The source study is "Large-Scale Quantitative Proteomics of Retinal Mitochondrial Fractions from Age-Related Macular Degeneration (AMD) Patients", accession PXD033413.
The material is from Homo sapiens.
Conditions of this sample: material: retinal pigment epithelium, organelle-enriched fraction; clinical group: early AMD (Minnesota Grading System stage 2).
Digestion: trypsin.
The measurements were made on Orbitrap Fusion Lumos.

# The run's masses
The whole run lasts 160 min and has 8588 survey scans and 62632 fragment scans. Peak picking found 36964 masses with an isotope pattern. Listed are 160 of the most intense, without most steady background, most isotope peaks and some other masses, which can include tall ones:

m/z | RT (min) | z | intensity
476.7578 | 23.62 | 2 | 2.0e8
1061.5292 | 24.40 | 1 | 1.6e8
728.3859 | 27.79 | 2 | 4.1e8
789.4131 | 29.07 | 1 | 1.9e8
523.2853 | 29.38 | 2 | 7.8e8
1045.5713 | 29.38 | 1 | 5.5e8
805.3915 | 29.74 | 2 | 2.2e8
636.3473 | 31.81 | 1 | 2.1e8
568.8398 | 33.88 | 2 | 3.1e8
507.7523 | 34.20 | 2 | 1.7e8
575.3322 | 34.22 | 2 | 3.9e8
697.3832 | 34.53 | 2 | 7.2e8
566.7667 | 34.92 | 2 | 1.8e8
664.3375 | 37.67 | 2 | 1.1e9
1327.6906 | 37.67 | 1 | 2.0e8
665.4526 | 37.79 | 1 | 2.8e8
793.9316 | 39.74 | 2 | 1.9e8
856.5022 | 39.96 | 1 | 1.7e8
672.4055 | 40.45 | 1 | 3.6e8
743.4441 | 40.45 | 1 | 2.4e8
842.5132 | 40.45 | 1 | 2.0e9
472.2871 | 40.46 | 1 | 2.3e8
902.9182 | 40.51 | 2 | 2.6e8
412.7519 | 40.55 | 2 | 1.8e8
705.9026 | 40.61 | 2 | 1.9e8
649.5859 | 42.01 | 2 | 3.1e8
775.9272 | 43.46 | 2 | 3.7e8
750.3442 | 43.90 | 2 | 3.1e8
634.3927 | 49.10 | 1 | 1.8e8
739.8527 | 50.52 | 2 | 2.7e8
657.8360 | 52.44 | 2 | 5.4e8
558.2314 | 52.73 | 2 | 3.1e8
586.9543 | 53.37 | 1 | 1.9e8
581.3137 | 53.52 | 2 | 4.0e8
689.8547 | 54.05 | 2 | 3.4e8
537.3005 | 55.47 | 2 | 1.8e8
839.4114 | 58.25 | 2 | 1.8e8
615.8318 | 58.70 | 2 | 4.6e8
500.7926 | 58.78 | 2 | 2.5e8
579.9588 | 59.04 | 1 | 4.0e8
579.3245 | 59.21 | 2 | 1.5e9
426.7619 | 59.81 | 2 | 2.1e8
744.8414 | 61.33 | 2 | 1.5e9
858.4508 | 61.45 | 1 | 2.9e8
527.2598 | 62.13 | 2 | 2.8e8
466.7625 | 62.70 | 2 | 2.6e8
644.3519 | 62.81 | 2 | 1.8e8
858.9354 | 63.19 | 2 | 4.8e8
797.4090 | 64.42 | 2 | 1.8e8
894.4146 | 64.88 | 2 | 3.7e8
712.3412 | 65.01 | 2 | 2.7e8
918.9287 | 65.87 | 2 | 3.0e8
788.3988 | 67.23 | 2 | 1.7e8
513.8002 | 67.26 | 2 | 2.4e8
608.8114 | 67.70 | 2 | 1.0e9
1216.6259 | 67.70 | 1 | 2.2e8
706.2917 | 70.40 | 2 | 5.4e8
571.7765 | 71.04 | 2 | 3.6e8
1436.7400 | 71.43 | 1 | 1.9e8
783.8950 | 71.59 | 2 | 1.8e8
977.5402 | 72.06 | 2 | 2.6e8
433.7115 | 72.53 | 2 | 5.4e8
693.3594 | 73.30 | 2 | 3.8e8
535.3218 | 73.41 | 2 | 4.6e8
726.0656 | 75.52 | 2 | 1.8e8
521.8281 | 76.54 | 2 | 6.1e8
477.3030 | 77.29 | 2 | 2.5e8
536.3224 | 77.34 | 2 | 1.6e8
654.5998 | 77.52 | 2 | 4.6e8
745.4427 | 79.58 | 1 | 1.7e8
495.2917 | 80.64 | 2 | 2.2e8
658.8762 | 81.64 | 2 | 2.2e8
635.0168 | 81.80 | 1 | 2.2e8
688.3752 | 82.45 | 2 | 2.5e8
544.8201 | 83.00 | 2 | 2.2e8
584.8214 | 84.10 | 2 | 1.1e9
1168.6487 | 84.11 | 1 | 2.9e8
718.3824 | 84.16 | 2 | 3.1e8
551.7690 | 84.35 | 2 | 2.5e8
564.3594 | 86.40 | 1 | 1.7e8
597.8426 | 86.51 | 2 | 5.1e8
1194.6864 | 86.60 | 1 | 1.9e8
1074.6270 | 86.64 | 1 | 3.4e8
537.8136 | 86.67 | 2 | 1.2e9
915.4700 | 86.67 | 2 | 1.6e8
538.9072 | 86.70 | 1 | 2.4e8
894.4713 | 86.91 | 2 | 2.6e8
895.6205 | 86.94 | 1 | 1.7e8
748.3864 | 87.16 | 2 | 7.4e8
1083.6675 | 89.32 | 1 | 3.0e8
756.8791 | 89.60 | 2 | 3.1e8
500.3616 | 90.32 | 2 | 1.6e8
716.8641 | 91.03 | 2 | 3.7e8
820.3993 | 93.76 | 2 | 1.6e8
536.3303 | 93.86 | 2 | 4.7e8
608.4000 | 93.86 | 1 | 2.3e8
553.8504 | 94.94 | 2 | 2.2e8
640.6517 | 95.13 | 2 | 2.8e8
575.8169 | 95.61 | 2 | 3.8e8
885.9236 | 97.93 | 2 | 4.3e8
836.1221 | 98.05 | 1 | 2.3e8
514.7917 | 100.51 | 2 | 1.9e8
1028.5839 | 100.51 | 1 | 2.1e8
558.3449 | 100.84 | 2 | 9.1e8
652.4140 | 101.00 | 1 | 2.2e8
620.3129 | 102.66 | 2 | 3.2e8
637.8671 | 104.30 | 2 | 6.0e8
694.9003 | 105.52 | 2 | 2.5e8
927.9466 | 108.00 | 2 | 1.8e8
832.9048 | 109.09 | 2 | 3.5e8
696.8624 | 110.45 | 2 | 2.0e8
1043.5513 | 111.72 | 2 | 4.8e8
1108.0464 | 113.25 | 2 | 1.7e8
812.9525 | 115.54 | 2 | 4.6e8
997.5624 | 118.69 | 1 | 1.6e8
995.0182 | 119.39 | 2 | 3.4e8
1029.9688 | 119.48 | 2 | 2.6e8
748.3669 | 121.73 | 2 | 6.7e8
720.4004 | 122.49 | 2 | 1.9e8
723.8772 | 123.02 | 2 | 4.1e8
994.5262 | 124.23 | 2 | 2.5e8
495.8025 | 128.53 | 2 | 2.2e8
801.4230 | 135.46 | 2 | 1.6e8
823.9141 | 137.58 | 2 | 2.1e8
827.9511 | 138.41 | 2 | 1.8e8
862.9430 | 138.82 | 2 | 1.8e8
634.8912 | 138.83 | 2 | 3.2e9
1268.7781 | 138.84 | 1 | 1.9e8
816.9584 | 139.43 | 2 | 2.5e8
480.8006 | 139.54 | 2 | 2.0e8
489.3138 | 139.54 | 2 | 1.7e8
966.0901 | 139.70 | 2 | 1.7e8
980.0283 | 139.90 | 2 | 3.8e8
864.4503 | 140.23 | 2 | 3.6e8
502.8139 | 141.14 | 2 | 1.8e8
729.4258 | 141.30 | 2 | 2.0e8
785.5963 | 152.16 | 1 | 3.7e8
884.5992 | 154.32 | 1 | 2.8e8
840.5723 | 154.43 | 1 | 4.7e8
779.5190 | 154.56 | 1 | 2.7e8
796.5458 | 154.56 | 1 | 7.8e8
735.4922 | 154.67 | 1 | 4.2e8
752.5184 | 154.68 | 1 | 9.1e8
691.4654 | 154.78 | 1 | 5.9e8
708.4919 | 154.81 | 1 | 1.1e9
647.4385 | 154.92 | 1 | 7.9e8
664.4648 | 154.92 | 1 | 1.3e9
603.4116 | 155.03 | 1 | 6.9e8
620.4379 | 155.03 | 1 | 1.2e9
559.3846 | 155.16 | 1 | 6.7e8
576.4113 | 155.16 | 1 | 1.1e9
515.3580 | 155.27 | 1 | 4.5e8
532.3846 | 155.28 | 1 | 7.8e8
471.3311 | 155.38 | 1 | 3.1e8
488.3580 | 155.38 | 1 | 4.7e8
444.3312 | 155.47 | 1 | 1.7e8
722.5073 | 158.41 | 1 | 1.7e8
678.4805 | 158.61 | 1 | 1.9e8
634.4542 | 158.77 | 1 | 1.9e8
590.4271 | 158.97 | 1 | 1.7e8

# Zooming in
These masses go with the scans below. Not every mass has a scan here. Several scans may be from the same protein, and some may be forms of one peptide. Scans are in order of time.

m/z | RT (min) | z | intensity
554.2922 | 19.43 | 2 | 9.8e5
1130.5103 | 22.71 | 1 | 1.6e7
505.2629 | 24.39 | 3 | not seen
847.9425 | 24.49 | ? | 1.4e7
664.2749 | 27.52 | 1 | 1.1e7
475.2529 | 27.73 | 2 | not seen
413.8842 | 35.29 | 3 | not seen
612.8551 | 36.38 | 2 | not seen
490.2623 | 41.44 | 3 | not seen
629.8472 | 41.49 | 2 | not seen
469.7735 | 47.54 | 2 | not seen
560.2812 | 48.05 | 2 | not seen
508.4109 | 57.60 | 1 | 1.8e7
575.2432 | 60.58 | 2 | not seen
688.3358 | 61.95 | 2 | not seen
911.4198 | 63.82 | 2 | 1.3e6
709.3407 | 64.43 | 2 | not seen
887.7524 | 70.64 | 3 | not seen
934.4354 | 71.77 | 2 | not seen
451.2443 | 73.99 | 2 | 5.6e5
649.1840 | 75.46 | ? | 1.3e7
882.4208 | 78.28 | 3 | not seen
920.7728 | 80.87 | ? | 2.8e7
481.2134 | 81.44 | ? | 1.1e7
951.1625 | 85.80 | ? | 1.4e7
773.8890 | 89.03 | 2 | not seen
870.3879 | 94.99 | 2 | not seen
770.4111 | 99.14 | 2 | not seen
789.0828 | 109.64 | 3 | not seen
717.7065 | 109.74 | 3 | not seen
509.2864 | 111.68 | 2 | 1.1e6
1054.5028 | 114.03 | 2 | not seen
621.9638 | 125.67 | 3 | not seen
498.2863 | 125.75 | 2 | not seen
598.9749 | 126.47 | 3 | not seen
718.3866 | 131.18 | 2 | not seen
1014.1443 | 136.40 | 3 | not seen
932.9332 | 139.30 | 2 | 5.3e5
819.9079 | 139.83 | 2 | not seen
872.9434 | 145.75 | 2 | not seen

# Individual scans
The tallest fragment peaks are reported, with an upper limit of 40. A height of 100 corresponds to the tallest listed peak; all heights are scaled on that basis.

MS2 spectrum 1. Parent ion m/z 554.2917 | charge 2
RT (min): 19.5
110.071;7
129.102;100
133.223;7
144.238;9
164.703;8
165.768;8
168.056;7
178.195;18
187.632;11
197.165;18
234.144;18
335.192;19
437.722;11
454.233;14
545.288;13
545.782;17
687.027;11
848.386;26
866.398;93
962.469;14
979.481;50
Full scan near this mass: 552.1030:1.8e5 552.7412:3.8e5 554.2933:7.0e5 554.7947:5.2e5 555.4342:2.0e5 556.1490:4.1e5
Explained peaks:
234.14 → y2 +SK
335.19 → y3 +T
866.40 → y8
979.48 → y9 +L
437.72 → b8^2
129.10 → y1-H2O
848.39 → y8-H2O
545.29 → parent-H2O^2
545.78 → parent-NH3^2
110.07 → immonium H
Peptide: KLGSSYHTSK
How sure: probable
Protein: Receptor for retinol uptake STRA6 (STRA6, Q9BX79)

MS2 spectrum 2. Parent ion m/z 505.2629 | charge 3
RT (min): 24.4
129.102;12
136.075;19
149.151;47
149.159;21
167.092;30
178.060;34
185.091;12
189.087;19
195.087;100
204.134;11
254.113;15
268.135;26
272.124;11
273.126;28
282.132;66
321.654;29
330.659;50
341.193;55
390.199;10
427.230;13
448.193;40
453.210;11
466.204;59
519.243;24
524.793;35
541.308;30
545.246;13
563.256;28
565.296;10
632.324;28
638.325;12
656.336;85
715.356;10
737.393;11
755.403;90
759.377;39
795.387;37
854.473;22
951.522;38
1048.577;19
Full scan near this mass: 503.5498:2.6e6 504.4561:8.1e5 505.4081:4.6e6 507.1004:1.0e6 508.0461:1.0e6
Explained peaks:
204.13 → y2 +GK
341.19 → y3 +H
541.31 → y5 +TV
656.34 → y6 +D
755.40 → y7 +V
854.47 → y8 +V
951.52 → y9 +P
1048.58 → y10 +P
524.79 → y10^2
195.09 → b2 +GH
466.20 → b5 +PSS
563.26 → b6 +P
282.13 → b6^2
330.66 → b7^2 +P
759.38 → b8 +V
129.10 → y1-H2O
638.33 → y6-H2O
737.39 → y7-H2O
448.19 → b5-H2O
545.25 → b6-H2O
273.13 → b6-H2O^2
321.65 → b7-H2O^2
167.09 → a2
185.09 → internal PS
254.11 → internal PSS-H2O
272.12 → internal PSS
453.21 → internal DTVH
565.30 → internal PSSPPV
Peptide: GHPSSPPVVDTVHGK
How sure: secure
Protein: Liver carboxylesterase 1 (CES1, P23141)

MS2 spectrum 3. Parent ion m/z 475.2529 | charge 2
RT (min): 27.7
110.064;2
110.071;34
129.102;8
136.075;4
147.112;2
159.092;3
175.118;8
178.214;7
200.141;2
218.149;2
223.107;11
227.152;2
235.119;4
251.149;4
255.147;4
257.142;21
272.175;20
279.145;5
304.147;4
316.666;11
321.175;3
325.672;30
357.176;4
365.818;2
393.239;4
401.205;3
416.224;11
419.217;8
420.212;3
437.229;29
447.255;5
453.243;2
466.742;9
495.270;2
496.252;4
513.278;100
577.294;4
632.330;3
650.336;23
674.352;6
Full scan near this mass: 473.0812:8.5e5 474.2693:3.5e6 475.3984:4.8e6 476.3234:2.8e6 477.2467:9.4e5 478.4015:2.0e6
Explained peaks:
175.12 → y1 +R
416.22 → y4 +PSG
513.28 → y5 +P
257.14 → y5^2
650.34 → y6 +H
325.67 → y6^2
437.23 → b3 +WIH
495.27 → y5-H2O
496.25 → y5-NH3
632.33 → y6-H2O
316.67 → y6-H2O^2
419.22 → b3-H2O
272.18 → a2
466.74 → parent-NH3^2
235.12 → internal HP
251.15 → internal IH
110.07 → immonium H
159.09 → immonium W
Peptide: WIHPPSGR
How sure: secure
Protein: Adenylate kinase 4, mitochondrial (AK4, P27144)

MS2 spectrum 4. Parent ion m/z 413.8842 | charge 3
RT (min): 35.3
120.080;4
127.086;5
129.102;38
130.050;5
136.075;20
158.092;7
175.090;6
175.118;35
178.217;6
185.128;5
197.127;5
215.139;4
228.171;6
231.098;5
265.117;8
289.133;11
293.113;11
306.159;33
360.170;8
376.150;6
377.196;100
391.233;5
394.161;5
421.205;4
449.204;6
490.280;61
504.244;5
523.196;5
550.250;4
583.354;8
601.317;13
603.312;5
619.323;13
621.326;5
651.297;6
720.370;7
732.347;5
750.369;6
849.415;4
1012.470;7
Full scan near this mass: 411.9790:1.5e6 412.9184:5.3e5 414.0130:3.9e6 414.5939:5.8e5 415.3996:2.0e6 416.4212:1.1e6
Explained peaks:
175.12 → y1 +R
306.16 → y2 +M
377.20 → y3 +A
490.28 → y4 +L
619.32 → y5 +E
720.37 → y6 +T
849.42 → y7 +E
1012.47 → y8 +Y
228.17 → b2 +VK
391.23 → b3 +Y
621.33 → b5 +ET
750.37 → b6 +E
158.09 → y1-NH3
289.13 → y2-NH3
360.17 → y3-NH3
601.32 → y5-H2O
603.31 → b5-H2O
185.13 → internal LA
231.10 → internal ET
265.12 → internal YE-CO
293.11 → internal YE
376.15 → internal YET-H2O
394.16 → internal YET
421.21 → internal KYE
136.08 → immonium Y
Peptide: VKYETELAMR
How sure: secure
Protein: Keratin, type I cytoskeletal 18 (KRT18, P05783) (or a close relative)

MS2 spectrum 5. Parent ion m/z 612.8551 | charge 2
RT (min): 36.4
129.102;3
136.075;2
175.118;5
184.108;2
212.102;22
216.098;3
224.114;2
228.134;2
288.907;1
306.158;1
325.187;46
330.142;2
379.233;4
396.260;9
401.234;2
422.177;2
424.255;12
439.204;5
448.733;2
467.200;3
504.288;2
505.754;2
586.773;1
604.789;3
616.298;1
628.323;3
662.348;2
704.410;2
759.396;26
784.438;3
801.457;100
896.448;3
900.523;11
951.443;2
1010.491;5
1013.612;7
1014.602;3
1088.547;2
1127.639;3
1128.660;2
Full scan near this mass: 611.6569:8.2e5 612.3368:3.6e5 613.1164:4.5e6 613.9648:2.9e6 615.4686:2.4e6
Explained peaks:
175.12 → y1 +R
504.29 → y4 +SNK
704.41 → y6 +SI
801.46 → y7 +P
401.23 → y7^2
900.52 → y8 +V
1013.61 → y9 +L
1127.64 → y10 +N
212.10 → b2 +PN
325.19 → b3 +L
424.26 → b4 +V
784.44 → y7-NH3
184.11 → a2
396.26 → a4
228.13 → internal NL
Peptide: PNLVPSISNKR
How sure: secure
Protein: Cytochrome c oxidase subunit 5B, mitochondrial (COX5B, P10606)

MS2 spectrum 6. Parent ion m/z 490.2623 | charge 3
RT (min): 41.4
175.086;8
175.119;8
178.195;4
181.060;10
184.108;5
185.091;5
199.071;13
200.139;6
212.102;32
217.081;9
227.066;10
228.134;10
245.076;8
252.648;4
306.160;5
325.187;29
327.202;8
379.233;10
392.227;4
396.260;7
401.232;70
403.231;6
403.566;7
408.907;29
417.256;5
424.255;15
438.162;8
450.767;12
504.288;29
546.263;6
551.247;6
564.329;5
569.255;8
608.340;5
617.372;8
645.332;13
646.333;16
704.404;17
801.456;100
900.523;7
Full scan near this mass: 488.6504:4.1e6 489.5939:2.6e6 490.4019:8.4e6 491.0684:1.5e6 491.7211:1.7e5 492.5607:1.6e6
Relative to scan 5, the neutral mass is about 244.07 Da heavier. Recurring here: scan 5's y1, y4, y6, y7, y7^2 and y8. Moved by the same mass: scan 5's b3 to 569.26 (b5 here).
Explained peaks:
175.12 → y1 +R
417.26 → y3 +NK
504.29 → y4 +S
252.65 → y4^2
617.37 → y5 +I
704.40 → y6 +S
801.46 → y7 +P
401.23 → y7^2
900.52 → y8 +V
450.77 → y8^2
564.33 → y10^2 +NL
408.91 → y11^3 +P
245.08 → b2 +ED
569.26 → b5 +PNL
392.23 → y7-H2O^2
227.07 → b2-H2O
438.16 → b4-H2O
551.25 → b5-H2O
217.08 → a2
184.11 → internal PN-CO
185.09 → internal PS
200.14 → internal NL-CO
212.10 → internal PN
228.13 → internal NL
325.19 → internal PNL
327.20 → internal NLV
424.26 → internal PNLV
608.34 → internal PNLVPS
Peptide: EDPNLVPSISNKR
How sure: secure
Protein: Cytochrome c oxidase subunit 5B, mitochondrial (COX5B, P10606)

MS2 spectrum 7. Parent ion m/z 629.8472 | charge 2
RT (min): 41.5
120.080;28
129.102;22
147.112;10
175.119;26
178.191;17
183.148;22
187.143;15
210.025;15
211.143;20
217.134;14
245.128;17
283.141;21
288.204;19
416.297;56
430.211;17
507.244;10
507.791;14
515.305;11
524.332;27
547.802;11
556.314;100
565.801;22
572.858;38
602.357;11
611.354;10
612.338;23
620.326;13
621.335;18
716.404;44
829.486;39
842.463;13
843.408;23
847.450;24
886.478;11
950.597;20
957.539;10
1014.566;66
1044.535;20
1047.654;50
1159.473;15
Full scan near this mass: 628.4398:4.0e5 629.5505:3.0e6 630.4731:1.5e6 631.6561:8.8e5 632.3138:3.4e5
Explained peaks:
147.11 → y1 +K
416.30 → y3 +LR
602.36 → y5 +AD
716.40 → y6 +N
829.49 → y7 +L
957.54 → y8 +Q
1014.57 → y9 +G
507.79 → y9^2
556.31 → y10^2 +P
245.13 → b2 +FP
430.21 → b4 +GQ
129.10 → y1-H2O
547.80 → y10-NH3^2
217.13 → a2
621.34 → parent-NH3^2
283.14 → internal PGQ
120.08 → immonium F
Peptide: FPGQLNADLRK
How sure: secure
Protein: Tubulin beta-4A chain (TUBB4A, P04350) (or a close relative)

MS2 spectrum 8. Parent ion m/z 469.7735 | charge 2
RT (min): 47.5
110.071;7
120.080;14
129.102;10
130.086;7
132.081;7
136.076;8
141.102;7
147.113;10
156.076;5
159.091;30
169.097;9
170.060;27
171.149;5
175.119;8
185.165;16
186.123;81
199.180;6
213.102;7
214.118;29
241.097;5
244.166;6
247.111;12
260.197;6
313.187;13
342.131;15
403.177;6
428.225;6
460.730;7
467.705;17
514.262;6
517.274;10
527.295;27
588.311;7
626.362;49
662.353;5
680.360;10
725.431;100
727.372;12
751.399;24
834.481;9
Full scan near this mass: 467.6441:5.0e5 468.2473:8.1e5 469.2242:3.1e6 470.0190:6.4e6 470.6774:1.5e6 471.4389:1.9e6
Explained peaks:
175.12 → y1 +R
428.23 → y4 +D(-h2o)GV
527.30 → y5 +V
626.36 → y6 +V
725.43 → y7 +V
214.12 → b2 +NV
313.19 → b3 +V
186.12 → a2
Peptide: NVVVVD(-h2o)GVR
How sure: probable
Protein: Trifunctional enzyme subunit beta, mitochondrial (HADHB, P55084)

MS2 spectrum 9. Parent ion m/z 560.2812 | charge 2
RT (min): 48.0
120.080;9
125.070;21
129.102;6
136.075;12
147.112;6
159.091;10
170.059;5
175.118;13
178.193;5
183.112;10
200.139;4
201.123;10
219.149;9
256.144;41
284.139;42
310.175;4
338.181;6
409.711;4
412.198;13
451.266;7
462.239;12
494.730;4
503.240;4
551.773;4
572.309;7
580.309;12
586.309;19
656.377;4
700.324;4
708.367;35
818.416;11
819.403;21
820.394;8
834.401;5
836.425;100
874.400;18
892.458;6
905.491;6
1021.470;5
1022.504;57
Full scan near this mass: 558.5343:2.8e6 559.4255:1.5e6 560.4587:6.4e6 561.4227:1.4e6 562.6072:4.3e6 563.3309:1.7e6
Explained peaks:
175.12 → y1 +R
338.18 → y2 +Y
451.27 → y3 +L
580.31 → y4 +E
708.37 → y5 +Q
836.43 → y6 +Q
1022.50 → y7 +W
284.14 → b2 +PW
412.20 → b3 +Q
818.42 → y6-H2O
819.40 → y6-NH3
409.71 → y6-H2O^2
503.24 → y7-NH3^2
256.14 → a2
551.77 → parent-NH3^2
136.08 → immonium Y
159.09 → immonium W
Peptide: PWQQELYR
How sure: secure
Protein: Very long-chain specific acyl-CoA dehydrogenase, mitochondrial (ACADVL, P49748)

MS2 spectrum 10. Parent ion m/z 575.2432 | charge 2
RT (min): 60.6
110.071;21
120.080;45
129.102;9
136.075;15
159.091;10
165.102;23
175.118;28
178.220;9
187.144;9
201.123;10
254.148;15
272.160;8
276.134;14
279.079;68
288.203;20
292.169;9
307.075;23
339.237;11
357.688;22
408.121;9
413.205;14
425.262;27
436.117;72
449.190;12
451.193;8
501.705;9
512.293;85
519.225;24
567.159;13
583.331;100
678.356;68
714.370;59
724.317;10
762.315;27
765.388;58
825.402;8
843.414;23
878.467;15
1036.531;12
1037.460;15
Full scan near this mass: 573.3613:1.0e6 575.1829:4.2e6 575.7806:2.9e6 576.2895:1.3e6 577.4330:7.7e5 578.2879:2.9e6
Explained peaks:
175.12 → y1 +R
288.20 → y2 +L
425.26 → y3 +H
512.29 → y4 +S
583.33 → y5 +A
292.17 → y5^2
714.37 → y6 +M
357.69 → y6^2
843.41 → y7 +E
307.08 → b2 +C(pyrocam)Y
436.12 → b3 +E
567.16 → b4 +M
825.40 → y7-H2O
413.21 → y7-H2O^2
279.08 → a2
408.12 → a3
110.07 → immonium H
136.08 → immonium Y
Peptide: C(pyrocam)YEMASHLR
How sure: favoured
Protein: Profilin-1 (PFN1, P07737), if the peptide is right

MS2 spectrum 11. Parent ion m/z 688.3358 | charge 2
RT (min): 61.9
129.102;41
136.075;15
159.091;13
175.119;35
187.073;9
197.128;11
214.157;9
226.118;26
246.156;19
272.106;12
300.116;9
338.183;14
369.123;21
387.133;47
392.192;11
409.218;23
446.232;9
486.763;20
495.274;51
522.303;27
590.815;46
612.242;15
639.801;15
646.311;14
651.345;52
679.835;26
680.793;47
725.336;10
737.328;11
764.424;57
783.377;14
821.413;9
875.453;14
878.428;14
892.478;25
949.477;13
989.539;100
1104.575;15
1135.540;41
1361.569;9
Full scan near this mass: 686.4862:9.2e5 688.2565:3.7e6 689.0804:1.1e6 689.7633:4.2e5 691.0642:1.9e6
Explained peaks:
175.12 → y1 +R
338.18 → y2 +Y
409.22 → y3 +A
522.30 → y4 +I
651.35 → y5 +E
764.42 → y6 +L
892.48 → y7 +Q
989.54 → y8 +P
495.27 → y8^2
1104.58 → y9 +D
272.11 → b2 +C(pyrocam)K
387.13 → b3 +D
612.24 → b5 +PQ
725.34 → b6 +L
392.19 → y3-NH3
875.45 → y7-NH3
486.76 → y8-NH3^2
369.12 → b3-H2O
226.12 → internal PQ
136.08 → immonium Y
Peptide: C(pyrocam)KDPQLEIAYR
How sure: favoured
Protein: SPARC-related modular calcium-binding protein 2 (SMOC2, Q9H3U7), if the peptide is right

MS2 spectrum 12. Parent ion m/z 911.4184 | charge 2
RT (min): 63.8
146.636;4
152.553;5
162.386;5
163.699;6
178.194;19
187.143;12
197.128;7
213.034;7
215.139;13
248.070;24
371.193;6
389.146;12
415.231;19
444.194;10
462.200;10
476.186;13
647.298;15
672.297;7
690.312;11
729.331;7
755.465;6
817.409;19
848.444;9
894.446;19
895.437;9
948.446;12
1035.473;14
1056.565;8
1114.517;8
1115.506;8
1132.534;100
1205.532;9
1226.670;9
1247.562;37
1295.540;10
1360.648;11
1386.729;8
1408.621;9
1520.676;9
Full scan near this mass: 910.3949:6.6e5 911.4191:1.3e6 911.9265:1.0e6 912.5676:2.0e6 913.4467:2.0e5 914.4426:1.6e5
Explained peaks:
647.30 → y5
817.41 → y7 +GL
948.45 → y8 +M
1035.47 → y9 +S
1132.53 → y10 +P
1247.56 → y11 +D
1360.65 → y12 +I
1520.68 → y13 +C(cam)
215.14 → b2 +LT
462.20 → b4 +SC(cam)
690.31 → b6 +ID
1114.52 → y10-H2O
1115.51 → y10-NH3
197.13 → b2-H2O
444.19 → b4-H2O
672.30 → b6-H2O
187.14 → a2
248.07 → internal SC(cam)
389.15 → internal C(cam)ID
Peptide: LTSC(cam)IDPSMGLNEEQK
How sure: secure
Protein: Isobutyryl-CoA dehydrogenase, mitochondrial (ACAD8, Q9UKU7)

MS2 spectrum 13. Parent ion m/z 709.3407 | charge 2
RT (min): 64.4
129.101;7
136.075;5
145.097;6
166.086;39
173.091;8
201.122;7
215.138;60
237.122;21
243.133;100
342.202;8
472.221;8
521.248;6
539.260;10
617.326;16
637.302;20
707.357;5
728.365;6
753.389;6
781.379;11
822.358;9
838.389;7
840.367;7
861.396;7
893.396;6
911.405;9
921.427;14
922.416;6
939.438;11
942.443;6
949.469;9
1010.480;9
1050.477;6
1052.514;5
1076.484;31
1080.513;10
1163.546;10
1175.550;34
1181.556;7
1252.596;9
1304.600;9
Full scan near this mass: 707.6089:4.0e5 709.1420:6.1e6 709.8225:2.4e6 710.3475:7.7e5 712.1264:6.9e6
Explained peaks:
166.09 → y1 +F
237.12 → y2 +A
637.30 → y6
861.40 → y8 +SH
1076.48 → y10 +SQ
1175.55 → y11 +V
1304.60 → y12 +E
243.13 → b2 +IE
342.20 → b3 +V
781.38 → b7
949.47 → b9 +PA
1080.51 → b10 +M
1181.56 → b11 +T
1252.60 → b12 +A
1163.55 → b11-H2O
215.14 → a2
753.39 → a7
1052.51 → a10
145.10 → internal TA-CO
173.09 → internal TA
472.22 → internal PAMTA
Peptide: IEVSQSHPAMTAF
How sure: secure
Protein: Receptor for retinol uptake STRA6 (STRA6, Q9BX79)

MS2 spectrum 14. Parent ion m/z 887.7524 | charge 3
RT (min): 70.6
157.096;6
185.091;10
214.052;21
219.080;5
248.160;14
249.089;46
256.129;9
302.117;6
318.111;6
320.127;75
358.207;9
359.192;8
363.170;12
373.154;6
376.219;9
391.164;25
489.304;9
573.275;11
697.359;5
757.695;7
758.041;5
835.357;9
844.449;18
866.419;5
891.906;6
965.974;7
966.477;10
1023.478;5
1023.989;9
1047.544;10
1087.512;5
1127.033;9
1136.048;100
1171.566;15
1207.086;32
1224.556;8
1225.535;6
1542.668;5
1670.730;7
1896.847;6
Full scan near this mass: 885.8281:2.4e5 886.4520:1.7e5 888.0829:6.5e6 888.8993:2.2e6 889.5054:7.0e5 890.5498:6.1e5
Explained peaks:
248.16 → y2 +TK
376.22 → y3 +Q
489.30 → y4 +L
1047.54 → y9
965.97 → y17^2
1023.48 → y18^2 +D
1136.05 → y20^2 +PQ
1171.57 → y21^2 +A
1207.09 → y22^2 +A
249.09 → b2 +TM(ox)
320.13 → b3 +A
391.16 → b4 +A
1087.51 → b10
358.21 → y3-H2O
359.19 → y3-NH3
844.45 → y7-NH3
573.28 → y10-NH3^2
1127.03 → y20-H2O^2
185.09 → b2-CH4SO
256.13 → b3-CH4SO
302.12 → b3-H2O
373.15 → b4-H2O
1224.56 → b12-NH3
363.17 → a4
866.42 → parent-CH4SO^3
219.08 → internal M(ox)A
318.11 → internal EGM
697.36 → internal PQDSLR
966.48 → y17^2 iso1
1023.99 → y18^2 iso1
Peptide: TM(ox)AAPQDSLRPGEEDEGMQLLQTK
How sure: probable
Protein: Receptor for retinol uptake STRA6 (STRA6, Q9BX79)

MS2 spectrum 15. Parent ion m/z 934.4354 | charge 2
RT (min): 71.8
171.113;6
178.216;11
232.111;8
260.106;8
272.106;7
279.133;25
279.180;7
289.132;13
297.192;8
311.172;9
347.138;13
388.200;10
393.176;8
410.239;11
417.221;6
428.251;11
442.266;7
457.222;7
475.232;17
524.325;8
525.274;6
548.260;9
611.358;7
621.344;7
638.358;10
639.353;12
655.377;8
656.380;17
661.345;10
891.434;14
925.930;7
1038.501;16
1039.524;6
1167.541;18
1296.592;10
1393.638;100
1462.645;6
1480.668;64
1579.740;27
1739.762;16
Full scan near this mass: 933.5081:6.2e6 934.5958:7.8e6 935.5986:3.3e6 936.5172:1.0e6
Explained peaks:
417.22 → y3 +NQR
548.26 → y4 +M
661.35 → y5 +I
891.43 → y7 +TE
1038.50 → y8 +F
1167.54 → y9 +E
1296.59 → y10 +E
1393.64 → y11 +P
1480.67 → y12 +S
1579.74 → y13 +V
1739.76 → y14 +C(cam)
289.13 → b2 +KC(cam)
388.20 → b3 +V
475.23 → b4 +S
272.11 → b2-NH3
457.22 → b4-H2O
925.93 → parent-NH3^2
232.11 → internal C(cam)V-CO
260.11 → internal C(cam)V
347.14 → internal C(cam)VS
Peptide: KC(cam)VSPEEFTEIMNQR
How sure: secure
Protein: Hydroxymethylglutaryl-CoA synthase, mitochondrial (HMGCS2, P54868)

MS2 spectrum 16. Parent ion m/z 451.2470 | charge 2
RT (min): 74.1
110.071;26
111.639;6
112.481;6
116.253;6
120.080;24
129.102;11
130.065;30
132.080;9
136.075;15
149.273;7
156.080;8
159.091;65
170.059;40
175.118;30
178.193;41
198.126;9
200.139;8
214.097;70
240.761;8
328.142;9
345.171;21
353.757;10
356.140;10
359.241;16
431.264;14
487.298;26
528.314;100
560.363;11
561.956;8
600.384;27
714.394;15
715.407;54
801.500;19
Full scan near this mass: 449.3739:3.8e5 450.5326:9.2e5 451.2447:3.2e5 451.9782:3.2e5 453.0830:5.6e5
Explained peaks:
175.12 → y1 +R
359.24 → y3 +AL
487.30 → y4 +Q
600.38 → y5 +L
715.41 → y6 +D
159.09 → immonium W
Peptide: WDLQALR
How sure: secure
Protein: Prostaglandin E2 receptor EP2 subtype (PTGER2, P43116)

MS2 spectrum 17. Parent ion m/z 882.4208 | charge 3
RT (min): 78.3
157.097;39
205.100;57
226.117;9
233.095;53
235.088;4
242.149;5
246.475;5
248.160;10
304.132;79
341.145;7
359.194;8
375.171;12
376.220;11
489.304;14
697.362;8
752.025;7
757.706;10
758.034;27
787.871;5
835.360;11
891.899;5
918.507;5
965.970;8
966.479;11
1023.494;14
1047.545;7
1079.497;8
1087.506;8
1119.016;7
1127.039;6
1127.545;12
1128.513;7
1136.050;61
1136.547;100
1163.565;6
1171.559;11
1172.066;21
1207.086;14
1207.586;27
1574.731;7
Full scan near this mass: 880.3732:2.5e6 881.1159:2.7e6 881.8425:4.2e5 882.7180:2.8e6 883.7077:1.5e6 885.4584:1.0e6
Relative to scan 14, this peptide measures about 15.99 Da lighter. The peaks in common include scan 14's y3, y4, y9, y17^2, y18^2, y20^2, y21^2 and y22^2. Moved by the same mass: that scan's b2 to 233.10, b3 to 304.13, b4 to 375.17.
Explained peaks:
248.16 → y2 +TK
376.22 → y3 +Q
489.30 → y4 +L
918.51 → y8
1047.55 → y9 +E
1574.73 → y14
787.87 → y14^2
965.97 → y17^2 +SLR
1023.49 → y18^2 +D
1136.05 → y20^2 +PQ
1171.56 → y21^2 +A
1207.09 → y22^2 +A
233.10 → b2 +TM
304.13 → b3 +A
375.17 → b4 +A
359.19 → y3-NH3
1127.04 → y20-H2O^2
1127.55 → y20-NH3^2
1207.59 → b12-H2O
205.10 → a2
226.12 → internal PQ
242.15 → internal QL
341.15 → internal PQD
697.36 → internal PQDSLR
966.48 → y17^2 iso1
1136.55 → y20^2 iso1
1172.07 → y21^2 iso1
Peptide: TMAAPQDSLRPGEEDEGMQLLQTK
How sure: secure
Protein: Receptor for retinol uptake STRA6 (STRA6, Q9BX79)

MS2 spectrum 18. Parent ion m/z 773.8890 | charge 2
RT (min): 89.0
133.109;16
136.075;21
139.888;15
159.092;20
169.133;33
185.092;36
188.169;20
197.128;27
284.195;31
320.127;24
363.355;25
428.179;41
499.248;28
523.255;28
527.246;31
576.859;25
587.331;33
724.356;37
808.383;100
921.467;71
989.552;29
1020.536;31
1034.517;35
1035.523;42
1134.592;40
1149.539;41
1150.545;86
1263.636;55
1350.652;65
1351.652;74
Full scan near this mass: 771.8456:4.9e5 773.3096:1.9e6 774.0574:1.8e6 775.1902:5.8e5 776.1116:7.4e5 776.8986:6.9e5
Explained peaks:
523.26 → y5
808.38 → y8 +GEV
921.47 → y9 +L
1020.54 → y10 +V
1350.65 → y13 +SEN
724.36 → y14^2 +P
197.13 → b2 +VP
527.25 → b5 +SEN
169.13 → a2
499.25 → a5
185.09 → internal PS
320.13 → internal S(fo)GF
428.18 → internal PSEN
1351.65 → y13 iso1
Peptide: VPSENVLGEVGS(fo)GFK
How sure: probable
Protein: Very long-chain specific acyl-CoA dehydrogenase, mitochondrial (ACADVL, P49748)

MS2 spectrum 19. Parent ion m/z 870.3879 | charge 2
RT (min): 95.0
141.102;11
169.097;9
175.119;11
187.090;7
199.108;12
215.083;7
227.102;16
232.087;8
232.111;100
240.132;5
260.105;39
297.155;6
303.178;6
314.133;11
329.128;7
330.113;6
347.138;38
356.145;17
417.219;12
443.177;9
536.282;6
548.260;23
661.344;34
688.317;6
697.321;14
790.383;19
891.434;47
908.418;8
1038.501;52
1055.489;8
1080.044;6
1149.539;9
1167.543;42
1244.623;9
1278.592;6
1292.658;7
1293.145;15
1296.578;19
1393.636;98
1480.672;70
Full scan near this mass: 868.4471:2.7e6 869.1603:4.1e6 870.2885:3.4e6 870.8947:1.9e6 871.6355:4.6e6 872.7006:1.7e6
Compared with scan 15, the neutral mass is about 128.10 Da lighter. Shared peaks include scan 15's y4, y5, y7, y8, y9, y10, y11 and y12. Shifted by that mass: that scan's b3 to 260.11 (b2 here), b4 to 347.14 (b3 here).
Explained peaks:
175.12 → y1 +R
303.18 → y2 +Q
417.22 → y3 +N
548.26 → y4 +M
661.34 → y5 +I
790.38 → y6 +E
891.43 → y7 +T
1038.50 → y8 +F
1167.54 → y9 +E
1296.58 → y10 +E
1393.64 → y11 +P
697.32 → y11^2
1480.67 → y12 +S
260.11 → b2 +C(cam)V
347.14 → b3 +S
1149.54 → y9-H2O
688.32 → y11-H2O^2
329.13 → b3-H2O
232.11 → a2
199.11 → internal PE-CO
227.10 → internal PE
314.13 → internal SPE
356.15 → internal PEE
443.18 → internal SPEE
Peptide: C(cam)VSPEEFTEIMNQR
How sure: secure
Protein: Hydroxymethylglutaryl-CoA synthase, mitochondrial (HMGCS2, P54868)

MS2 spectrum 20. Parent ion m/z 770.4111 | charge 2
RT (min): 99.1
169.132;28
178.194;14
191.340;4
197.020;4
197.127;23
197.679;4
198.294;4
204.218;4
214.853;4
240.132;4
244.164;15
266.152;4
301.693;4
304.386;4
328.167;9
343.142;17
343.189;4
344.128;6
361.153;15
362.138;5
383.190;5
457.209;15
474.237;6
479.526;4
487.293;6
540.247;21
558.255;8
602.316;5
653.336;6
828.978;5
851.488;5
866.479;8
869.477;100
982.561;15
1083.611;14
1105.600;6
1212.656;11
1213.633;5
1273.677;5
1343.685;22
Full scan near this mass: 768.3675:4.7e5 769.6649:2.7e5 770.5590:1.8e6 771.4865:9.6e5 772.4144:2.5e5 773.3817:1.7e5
Explained peaks:
487.29 → y4
602.32 → y5 +D
869.48 → y8 +PLG
982.56 → y9 +I
1083.61 → y10 +T
1212.66 → y11 +E
1343.69 → y12 +M
197.13 → b2 +PV
328.17 → b3 +M
457.21 → b4 +E
558.26 → b5 +T
540.25 → b5-H2O
653.34 → b6-H2O
169.13 → a2
362.14 → internal MET
383.19 → internal PLGD
Peptide: PVMETIPLGDLQAR
How sure: secure
Protein: Taperin (TPRN, Q4KMQ1)

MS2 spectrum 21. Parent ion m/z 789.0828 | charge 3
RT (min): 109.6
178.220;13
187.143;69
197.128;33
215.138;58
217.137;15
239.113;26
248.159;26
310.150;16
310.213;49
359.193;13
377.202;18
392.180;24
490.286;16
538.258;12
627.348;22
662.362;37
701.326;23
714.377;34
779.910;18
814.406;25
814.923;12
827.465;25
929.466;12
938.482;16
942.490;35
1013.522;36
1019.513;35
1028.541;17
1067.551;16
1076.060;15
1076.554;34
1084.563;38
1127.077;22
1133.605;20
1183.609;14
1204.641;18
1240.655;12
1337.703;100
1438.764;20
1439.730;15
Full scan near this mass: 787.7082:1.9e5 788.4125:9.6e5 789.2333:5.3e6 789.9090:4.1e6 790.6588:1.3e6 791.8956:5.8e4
Explained peaks:
248.16 → y2 +TK
377.20 → y3 +E
490.29 → y4 +I
627.35 → y5 +H
714.38 → y6 +S
827.47 → y7 +L
942.49 → y8 +D
1013.52 → y9 +A
1084.56 → y10 +A
1240.66 → y12 +GV
1337.70 → y13 +P
1438.76 → y14 +T
1019.51 → y19^2
1076.06 → y20^2 +L
215.14 → b2 +LT
1028.54 → b9
938.48 → b18^2
359.19 → y3-H2O
1067.55 → y10-NH3
814.92 → y16-H2O^2
197.13 → b2-H2O
310.21 → b3-H2O
929.47 → b18-H2O^2
187.14 → a2
239.11 → internal HT
310.15 → internal AHT
392.18 → internal LYD
1076.55 → y20^2 iso1
Peptide: LTLYDIAHTPGVAADLSHIETK
How sure: secure
Protein: Malate dehydrogenase, mitochondrial (MDH2, P40926)

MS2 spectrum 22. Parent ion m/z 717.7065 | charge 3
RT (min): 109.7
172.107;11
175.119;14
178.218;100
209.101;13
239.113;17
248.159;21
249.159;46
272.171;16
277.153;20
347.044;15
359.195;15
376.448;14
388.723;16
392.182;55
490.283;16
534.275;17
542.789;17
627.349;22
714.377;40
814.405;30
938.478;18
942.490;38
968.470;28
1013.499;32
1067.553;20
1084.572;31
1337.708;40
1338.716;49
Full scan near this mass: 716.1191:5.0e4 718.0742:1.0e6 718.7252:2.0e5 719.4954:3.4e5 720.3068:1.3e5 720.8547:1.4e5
Against scan 21, this peptide measures about 214.13 Da lighter. Recurring here: scan 21's y2, y4, y5, y6, y8, y10 and y13. Moved by the same mass: scan 21's b9 to 814.41 (b7 here).
Explained peaks:
248.16 → y2 +TK
490.28 → y4 +IE
627.35 → y5 +H
714.38 → y6 +S
942.49 → y8 +DL
1084.57 → y10 +AA
542.79 → y10^2
1337.71 → y13 +PGV
277.15 → b2 +LY
392.18 → b3 +D
814.41 → b7
968.47 → b9 +PG
1067.55 → b10 +V
534.28 → b10^2
359.20 → y3-H2O
249.16 → a2
209.10 → internal AH
239.11 → internal HT
1338.72 → y13 iso1
Peptide: LYDIAHTPGVAADLSHIETK
How sure: secure
Protein: Malate dehydrogenase, mitochondrial (MDH2, P40926)

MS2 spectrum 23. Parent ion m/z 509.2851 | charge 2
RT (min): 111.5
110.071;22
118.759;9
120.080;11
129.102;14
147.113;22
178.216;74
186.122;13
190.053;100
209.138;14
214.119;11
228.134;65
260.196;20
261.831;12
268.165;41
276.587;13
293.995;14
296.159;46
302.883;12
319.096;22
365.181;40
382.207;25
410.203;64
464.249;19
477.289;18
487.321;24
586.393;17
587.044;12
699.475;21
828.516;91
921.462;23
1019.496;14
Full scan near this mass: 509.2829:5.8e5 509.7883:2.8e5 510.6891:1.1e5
Explained peaks:
147.11 → y1 +K
260.20 → y2 +L
487.32 → y4 +QV
586.39 → y5 +V
699.48 → y6 +L
828.52 → y7 +E
190.05 → b1 +(ac)-M(ox)
319.10 → b2 +E
129.10 → y1-H2O
477.29 → parent-CH4SO^2
Peptide: (ac)-M(ox)ELVQVLK
How sure: secure
Protein: NADH dehydrogenase [ubiquinone] 1 alpha subcomplex subunit 12 (NDUFA12, Q9UI09)

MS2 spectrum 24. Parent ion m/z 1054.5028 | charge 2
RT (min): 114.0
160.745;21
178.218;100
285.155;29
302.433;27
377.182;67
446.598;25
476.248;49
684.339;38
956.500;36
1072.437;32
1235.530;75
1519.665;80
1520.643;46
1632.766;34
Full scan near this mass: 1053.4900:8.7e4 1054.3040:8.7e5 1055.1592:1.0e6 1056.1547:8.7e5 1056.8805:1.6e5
Explained peaks:
684.34 → y5
1235.53 → y10
1519.67 → y13 +GNL
1632.77 → y14 +L
377.18 → b3 +TFQ
476.25 → b4 +V
285.16 → internal LGN
Peptide: TFQVLGNLYSEGDC(cam)TYLK
How sure: probable
Protein: Methylcrotonoyl-CoA carboxylase subunit alpha, mitochondrial (MCCC1, Q96RQ3)

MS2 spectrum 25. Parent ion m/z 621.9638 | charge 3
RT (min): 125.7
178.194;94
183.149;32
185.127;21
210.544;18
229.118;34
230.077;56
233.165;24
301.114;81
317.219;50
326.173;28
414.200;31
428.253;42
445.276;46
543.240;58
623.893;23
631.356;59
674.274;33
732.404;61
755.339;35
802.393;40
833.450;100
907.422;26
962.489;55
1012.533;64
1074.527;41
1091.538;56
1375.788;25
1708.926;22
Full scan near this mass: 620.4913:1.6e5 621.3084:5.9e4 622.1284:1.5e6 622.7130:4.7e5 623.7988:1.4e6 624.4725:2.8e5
Explained peaks:
317.22 → y3 +GLK
445.28 → y4 +Q
631.36 → y5 +W
732.40 → y6 +T
833.45 → y7 +T
962.49 → y8 +E
1091.54 → y9 +E
230.08 → b2 +ND
301.11 → b3 +A
414.20 → b4 +L
543.24 → b5 +E
674.27 → b6 +M
428.25 → y4-NH3
755.34 → b7-H2O
185.13 → internal AL
229.12 → internal VE
Peptide: NDALEMVEETTWQGLK
How sure: secure
Protein: Very long-chain specific acyl-CoA dehydrogenase, mitochondrial (ACADVL, P49748)

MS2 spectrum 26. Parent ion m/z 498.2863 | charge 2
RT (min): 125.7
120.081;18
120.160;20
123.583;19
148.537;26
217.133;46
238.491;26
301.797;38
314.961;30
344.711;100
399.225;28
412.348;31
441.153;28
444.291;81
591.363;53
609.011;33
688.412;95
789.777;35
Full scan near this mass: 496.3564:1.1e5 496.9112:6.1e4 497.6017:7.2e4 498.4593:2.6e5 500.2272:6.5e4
Explained peaks:
444.29 → y4
591.36 → y5 +F
688.41 → y6 +P
344.71 → y6^2
120.08 → immonium F
Peptide: (pyro)-QPVPFGLVR
How sure: probable
Protein: NADPH:adrenodoxin oxidoreductase, mitochondrial (FDXR, P22570)

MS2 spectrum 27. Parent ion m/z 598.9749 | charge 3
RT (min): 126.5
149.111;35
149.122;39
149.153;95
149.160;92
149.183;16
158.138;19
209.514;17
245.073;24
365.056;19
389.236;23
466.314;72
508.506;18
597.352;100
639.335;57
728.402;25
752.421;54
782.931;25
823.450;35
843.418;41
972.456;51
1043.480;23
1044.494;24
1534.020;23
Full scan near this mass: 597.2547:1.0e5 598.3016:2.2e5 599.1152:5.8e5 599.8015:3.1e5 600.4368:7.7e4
Explained peaks:
389.24 → y3 +LEK
639.34 → y5 +SY
752.42 → y6 +L
823.45 → y7 +A
466.31 → b4
597.35 → b5 +M
728.40 → b6 +M
843.42 → b7 +D
972.46 → b8 +E
Peptide: RLPVMMDEALSYLEK
How sure: secure
Protein: Dolichyl-phosphate beta-glucosyltransferase (ALG5, Q9Y673)

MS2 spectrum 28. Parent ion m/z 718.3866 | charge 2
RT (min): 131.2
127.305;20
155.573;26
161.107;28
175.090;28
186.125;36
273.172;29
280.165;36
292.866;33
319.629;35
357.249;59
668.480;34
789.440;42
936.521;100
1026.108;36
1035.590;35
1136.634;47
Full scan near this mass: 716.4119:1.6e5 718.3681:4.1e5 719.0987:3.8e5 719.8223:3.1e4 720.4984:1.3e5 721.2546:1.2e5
Explained peaks:
357.25 → y3 +PLK
936.52 → y8
1035.59 → y9 +V
1136.63 → y10 +T
175.09 → a2
Peptide: MAPTVFLSMTPLK
How sure: probable
Protein: Sideroflexin-4 (SFXN4, Q6P4A7)

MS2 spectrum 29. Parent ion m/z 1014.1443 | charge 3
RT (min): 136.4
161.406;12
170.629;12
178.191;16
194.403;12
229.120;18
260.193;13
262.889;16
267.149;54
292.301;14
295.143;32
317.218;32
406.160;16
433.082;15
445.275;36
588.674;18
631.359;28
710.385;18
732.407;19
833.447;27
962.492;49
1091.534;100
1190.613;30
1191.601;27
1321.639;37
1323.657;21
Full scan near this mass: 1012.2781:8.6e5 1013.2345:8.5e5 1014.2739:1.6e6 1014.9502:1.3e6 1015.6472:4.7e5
Compared with scan 25, the neutral mass is about 1176.54 Da heavier. Shared peaks include that scan's y3, y4, y5, y6, y7, y8 and y9.
Explained peaks:
260.19 → y2 +LK
317.22 → y3 +G
445.28 → y4 +Q
631.36 → y5 +W
732.41 → y6 +T
833.45 → y7 +T
962.49 → y8 +E
1091.53 → y9 +E
1190.61 → y10 +V
1321.64 → y11 +M
295.14 → b2 +FF
267.15 → a2
229.12 → internal EV
406.16 → internal FEE
Peptide: FFEEVNDPAKNDALEMVEETTWQGLK
How sure: probable
Protein: Very long-chain specific acyl-CoA dehydrogenase, mitochondrial (ACADVL, P49748)

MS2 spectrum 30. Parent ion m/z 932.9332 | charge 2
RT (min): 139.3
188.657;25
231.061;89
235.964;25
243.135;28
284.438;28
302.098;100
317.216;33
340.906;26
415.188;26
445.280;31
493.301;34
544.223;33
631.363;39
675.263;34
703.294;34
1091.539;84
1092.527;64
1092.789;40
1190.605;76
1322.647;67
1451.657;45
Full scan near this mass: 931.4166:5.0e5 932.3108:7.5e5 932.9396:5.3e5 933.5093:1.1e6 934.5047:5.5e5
Relative to scan 25, the neutral mass is about 0.98 Da heavier. The peaks in common include scan 25's y3, y4, y5 and y9. Moved by the same mass: that scan's b2 to 231.06, b3 to 302.10, b4 to 415.19, b5 to 544.22, b6 to 675.26.
Explained peaks:
317.22 → y3 +GLK
445.28 → y4 +Q
631.36 → y5 +W
1091.54 → y9
1190.61 → y10 +V
231.06 → b2 +N(deam)D
302.10 → b3 +A
415.19 → b4 +L
544.22 → b5 +E
675.26 → b6 +M
243.14 → internal LE
Peptide: N(deam)DALEMVEETTWQGLK
How sure: secure
Protein: Very long-chain specific acyl-CoA dehydrogenase, mitochondrial (ACADVL, P49748)

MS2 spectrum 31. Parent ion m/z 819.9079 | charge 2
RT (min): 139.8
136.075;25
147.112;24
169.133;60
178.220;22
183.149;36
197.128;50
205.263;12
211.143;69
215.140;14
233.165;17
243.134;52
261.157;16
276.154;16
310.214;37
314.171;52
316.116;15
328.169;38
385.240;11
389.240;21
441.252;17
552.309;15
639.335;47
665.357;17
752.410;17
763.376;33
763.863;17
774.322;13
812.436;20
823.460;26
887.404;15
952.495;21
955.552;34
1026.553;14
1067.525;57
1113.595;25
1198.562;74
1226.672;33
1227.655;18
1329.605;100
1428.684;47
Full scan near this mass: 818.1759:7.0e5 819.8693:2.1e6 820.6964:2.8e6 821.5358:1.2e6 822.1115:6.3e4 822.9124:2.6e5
Against scan 27, the neutral mass is about 156.10 Da lighter. The peaks in common include scan 27's y3, y5, y6 and y7. Shifted by that mass: scan 27's b4 to 310.21 (b3 here), b5 to 441.25 (b4 here).
Explained peaks:
147.11 → y1 +K
276.15 → y2 +E
389.24 → y3 +L
552.31 → y4 +Y
639.34 → y5 +S
752.41 → y6 +L
823.46 → y7 +A
952.50 → y8 +E
1067.53 → y9 +D
1198.56 → y10 +M
1329.61 → y11 +M
1428.68 → y12 +V
763.38 → y13^2 +P
211.14 → b2 +LP
310.21 → b3 +V
441.25 → b4 +M
887.40 → b8
183.15 → a2
169.13 → internal PV-CO
197.13 → internal PV
215.14 → internal LE-CO
243.13 → internal LE
314.17 → internal EAL
316.12 → internal DEA
328.17 → internal PVM
136.08 → immonium Y
Peptide: LPVMMDEALSYLEK
How sure: secure
Protein: Dolichyl-phosphate beta-glucosyltransferase (ALG5, Q9Y673)

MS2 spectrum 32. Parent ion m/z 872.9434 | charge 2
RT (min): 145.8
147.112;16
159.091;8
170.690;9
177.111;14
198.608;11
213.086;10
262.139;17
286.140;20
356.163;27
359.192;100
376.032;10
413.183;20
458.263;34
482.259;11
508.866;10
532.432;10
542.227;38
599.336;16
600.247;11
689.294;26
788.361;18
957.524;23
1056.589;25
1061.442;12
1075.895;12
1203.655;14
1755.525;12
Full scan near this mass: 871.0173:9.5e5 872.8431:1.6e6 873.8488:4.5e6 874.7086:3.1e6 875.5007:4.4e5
Explained peaks:
147.11 → y1 +K
262.14 → y2 +D
359.19 → y3 +P
458.26 → y4 +V
957.52 → y9
1056.59 → y10 +V
1203.66 → y11 +F
356.16 → b3 +C(pyrocam)LV
413.18 → b4 +G
542.23 → b5 +E
689.29 → b6 +F
788.36 → b7 +V
1061.44 → b10 +SDA
213.09 → internal PD
286.14 → internal VGE
Peptide: C(pyrocam)LVGEFVSDALLVPDK
How sure: favoured
Protein: Amyloid-beta precursor protein (APP, P05067), if the peptide is right

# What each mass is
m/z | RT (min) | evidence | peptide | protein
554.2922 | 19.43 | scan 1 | KLGSSYHTSK | STRA6
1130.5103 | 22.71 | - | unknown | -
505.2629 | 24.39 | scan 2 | GHPSSPPVVDTVHGK | CES1
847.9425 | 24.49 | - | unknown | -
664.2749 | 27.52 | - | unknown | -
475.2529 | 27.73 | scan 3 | WIHPPSGR | AK4
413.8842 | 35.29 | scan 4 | VKYETELAMR | KRT18 (or a close relative)
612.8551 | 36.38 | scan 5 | PNLVPSISNKR | COX5B
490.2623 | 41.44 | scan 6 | EDPNLVPSISNKR | COX5B
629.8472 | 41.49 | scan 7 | FPGQLNADLRK | TUBB4A (or a close relative)
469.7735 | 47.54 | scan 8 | NVVVVD(-h2o)GVR | HADHB
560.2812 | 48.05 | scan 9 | PWQQELYR | ACADVL
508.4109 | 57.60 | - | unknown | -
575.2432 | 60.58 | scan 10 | C(pyrocam)YEMASHLR (uncertain) | PFN1, if the peptide is right
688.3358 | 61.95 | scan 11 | C(pyrocam)KDPQLEIAYR (uncertain) | SMOC2, if the peptide is right
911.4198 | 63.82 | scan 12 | LTSC(cam)IDPSMGLNEEQK | ACAD8
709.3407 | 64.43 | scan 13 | IEVSQSHPAMTAF | STRA6
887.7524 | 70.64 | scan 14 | TM(ox)AAPQDSLRPGEEDEGMQLLQTK | STRA6
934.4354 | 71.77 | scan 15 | KC(cam)VSPEEFTEIMNQR | HMGCS2
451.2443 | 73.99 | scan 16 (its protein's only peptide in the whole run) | WDLQALR | PTGER2 (rests on one peptide)
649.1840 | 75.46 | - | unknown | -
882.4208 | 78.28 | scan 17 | TMAAPQDSLRPGEEDEGMQLLQTK | STRA6
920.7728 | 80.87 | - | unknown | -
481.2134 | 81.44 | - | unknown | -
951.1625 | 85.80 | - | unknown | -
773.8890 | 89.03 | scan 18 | VPSENVLGEVGS(fo)GFK | ACADVL
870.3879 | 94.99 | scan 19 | C(cam)VSPEEFTEIMNQR | HMGCS2
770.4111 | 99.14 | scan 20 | PVMETIPLGDLQAR | TPRN
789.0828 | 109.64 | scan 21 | LTLYDIAHTPGVAADLSHIETK | MDH2
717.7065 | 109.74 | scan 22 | LYDIAHTPGVAADLSHIETK | MDH2
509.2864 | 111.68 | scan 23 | (ac)-M(ox)ELVQVLK | NDUFA12
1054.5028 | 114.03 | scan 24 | TFQVLGNLYSEGDC(cam)TYLK | MCCC1
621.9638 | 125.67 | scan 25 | NDALEMVEETTWQGLK | ACADVL
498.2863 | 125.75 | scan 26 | (pyro)-QPVPFGLVR | FDXR
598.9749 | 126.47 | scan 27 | RLPVMMDEALSYLEK | ALG5
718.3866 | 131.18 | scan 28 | MAPTVFLSMTPLK | SFXN4
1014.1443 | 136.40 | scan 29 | FFEEVNDPAKNDALEMVEETTWQGLK | ACADVL
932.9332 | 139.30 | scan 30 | N(deam)DALEMVEETTWQGLK | ACADVL
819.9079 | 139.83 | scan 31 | LPVMMDEALSYLEK | ALG5
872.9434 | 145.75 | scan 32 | C(pyrocam)LVGEFVSDALLVPDK (uncertain) | APP, if the peptide is right

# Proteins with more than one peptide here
- Scans 1, 13, 14 and 17: 3 peptides of Receptor for retinol uptake STRA6 (STRA6, Q9BX79). These scans cover residues 259-268, 572-584 and 598-621 of its 667 residues.
- Scans 5 and 6: 2 peptides of Cytochrome c oxidase subunit 5B, mitochondrial (COX5B, P10606). These scans cover residues 75-87 of its 129 residues.
- Scans 9, 18, 25, 29 and 30: 4 peptides of Very long-chain specific acyl-CoA dehydrogenase, mitochondrial (ACADVL, P49748). These scans cover residues 112-137, 317-331 and 625-632 of its 655 residues.
- Scans 15 and 19: 2 peptides of Hydroxymethylglutaryl-CoA synthase, mitochondrial (HMGCS2, P54868). These scans cover residues 453-467 of its 508 residues.
- Scans 21 and 22: 2 peptides of Malate dehydrogenase, mitochondrial (MDH2, P40926). These scans cover residues 53-74 of its 338 residues.
- Scans 27 and 31: 2 peptides of Dolichyl-phosphate beta-glucosyltransferase (ALG5, Q9Y673). These scans cover residues 79-93 of its 324 residues.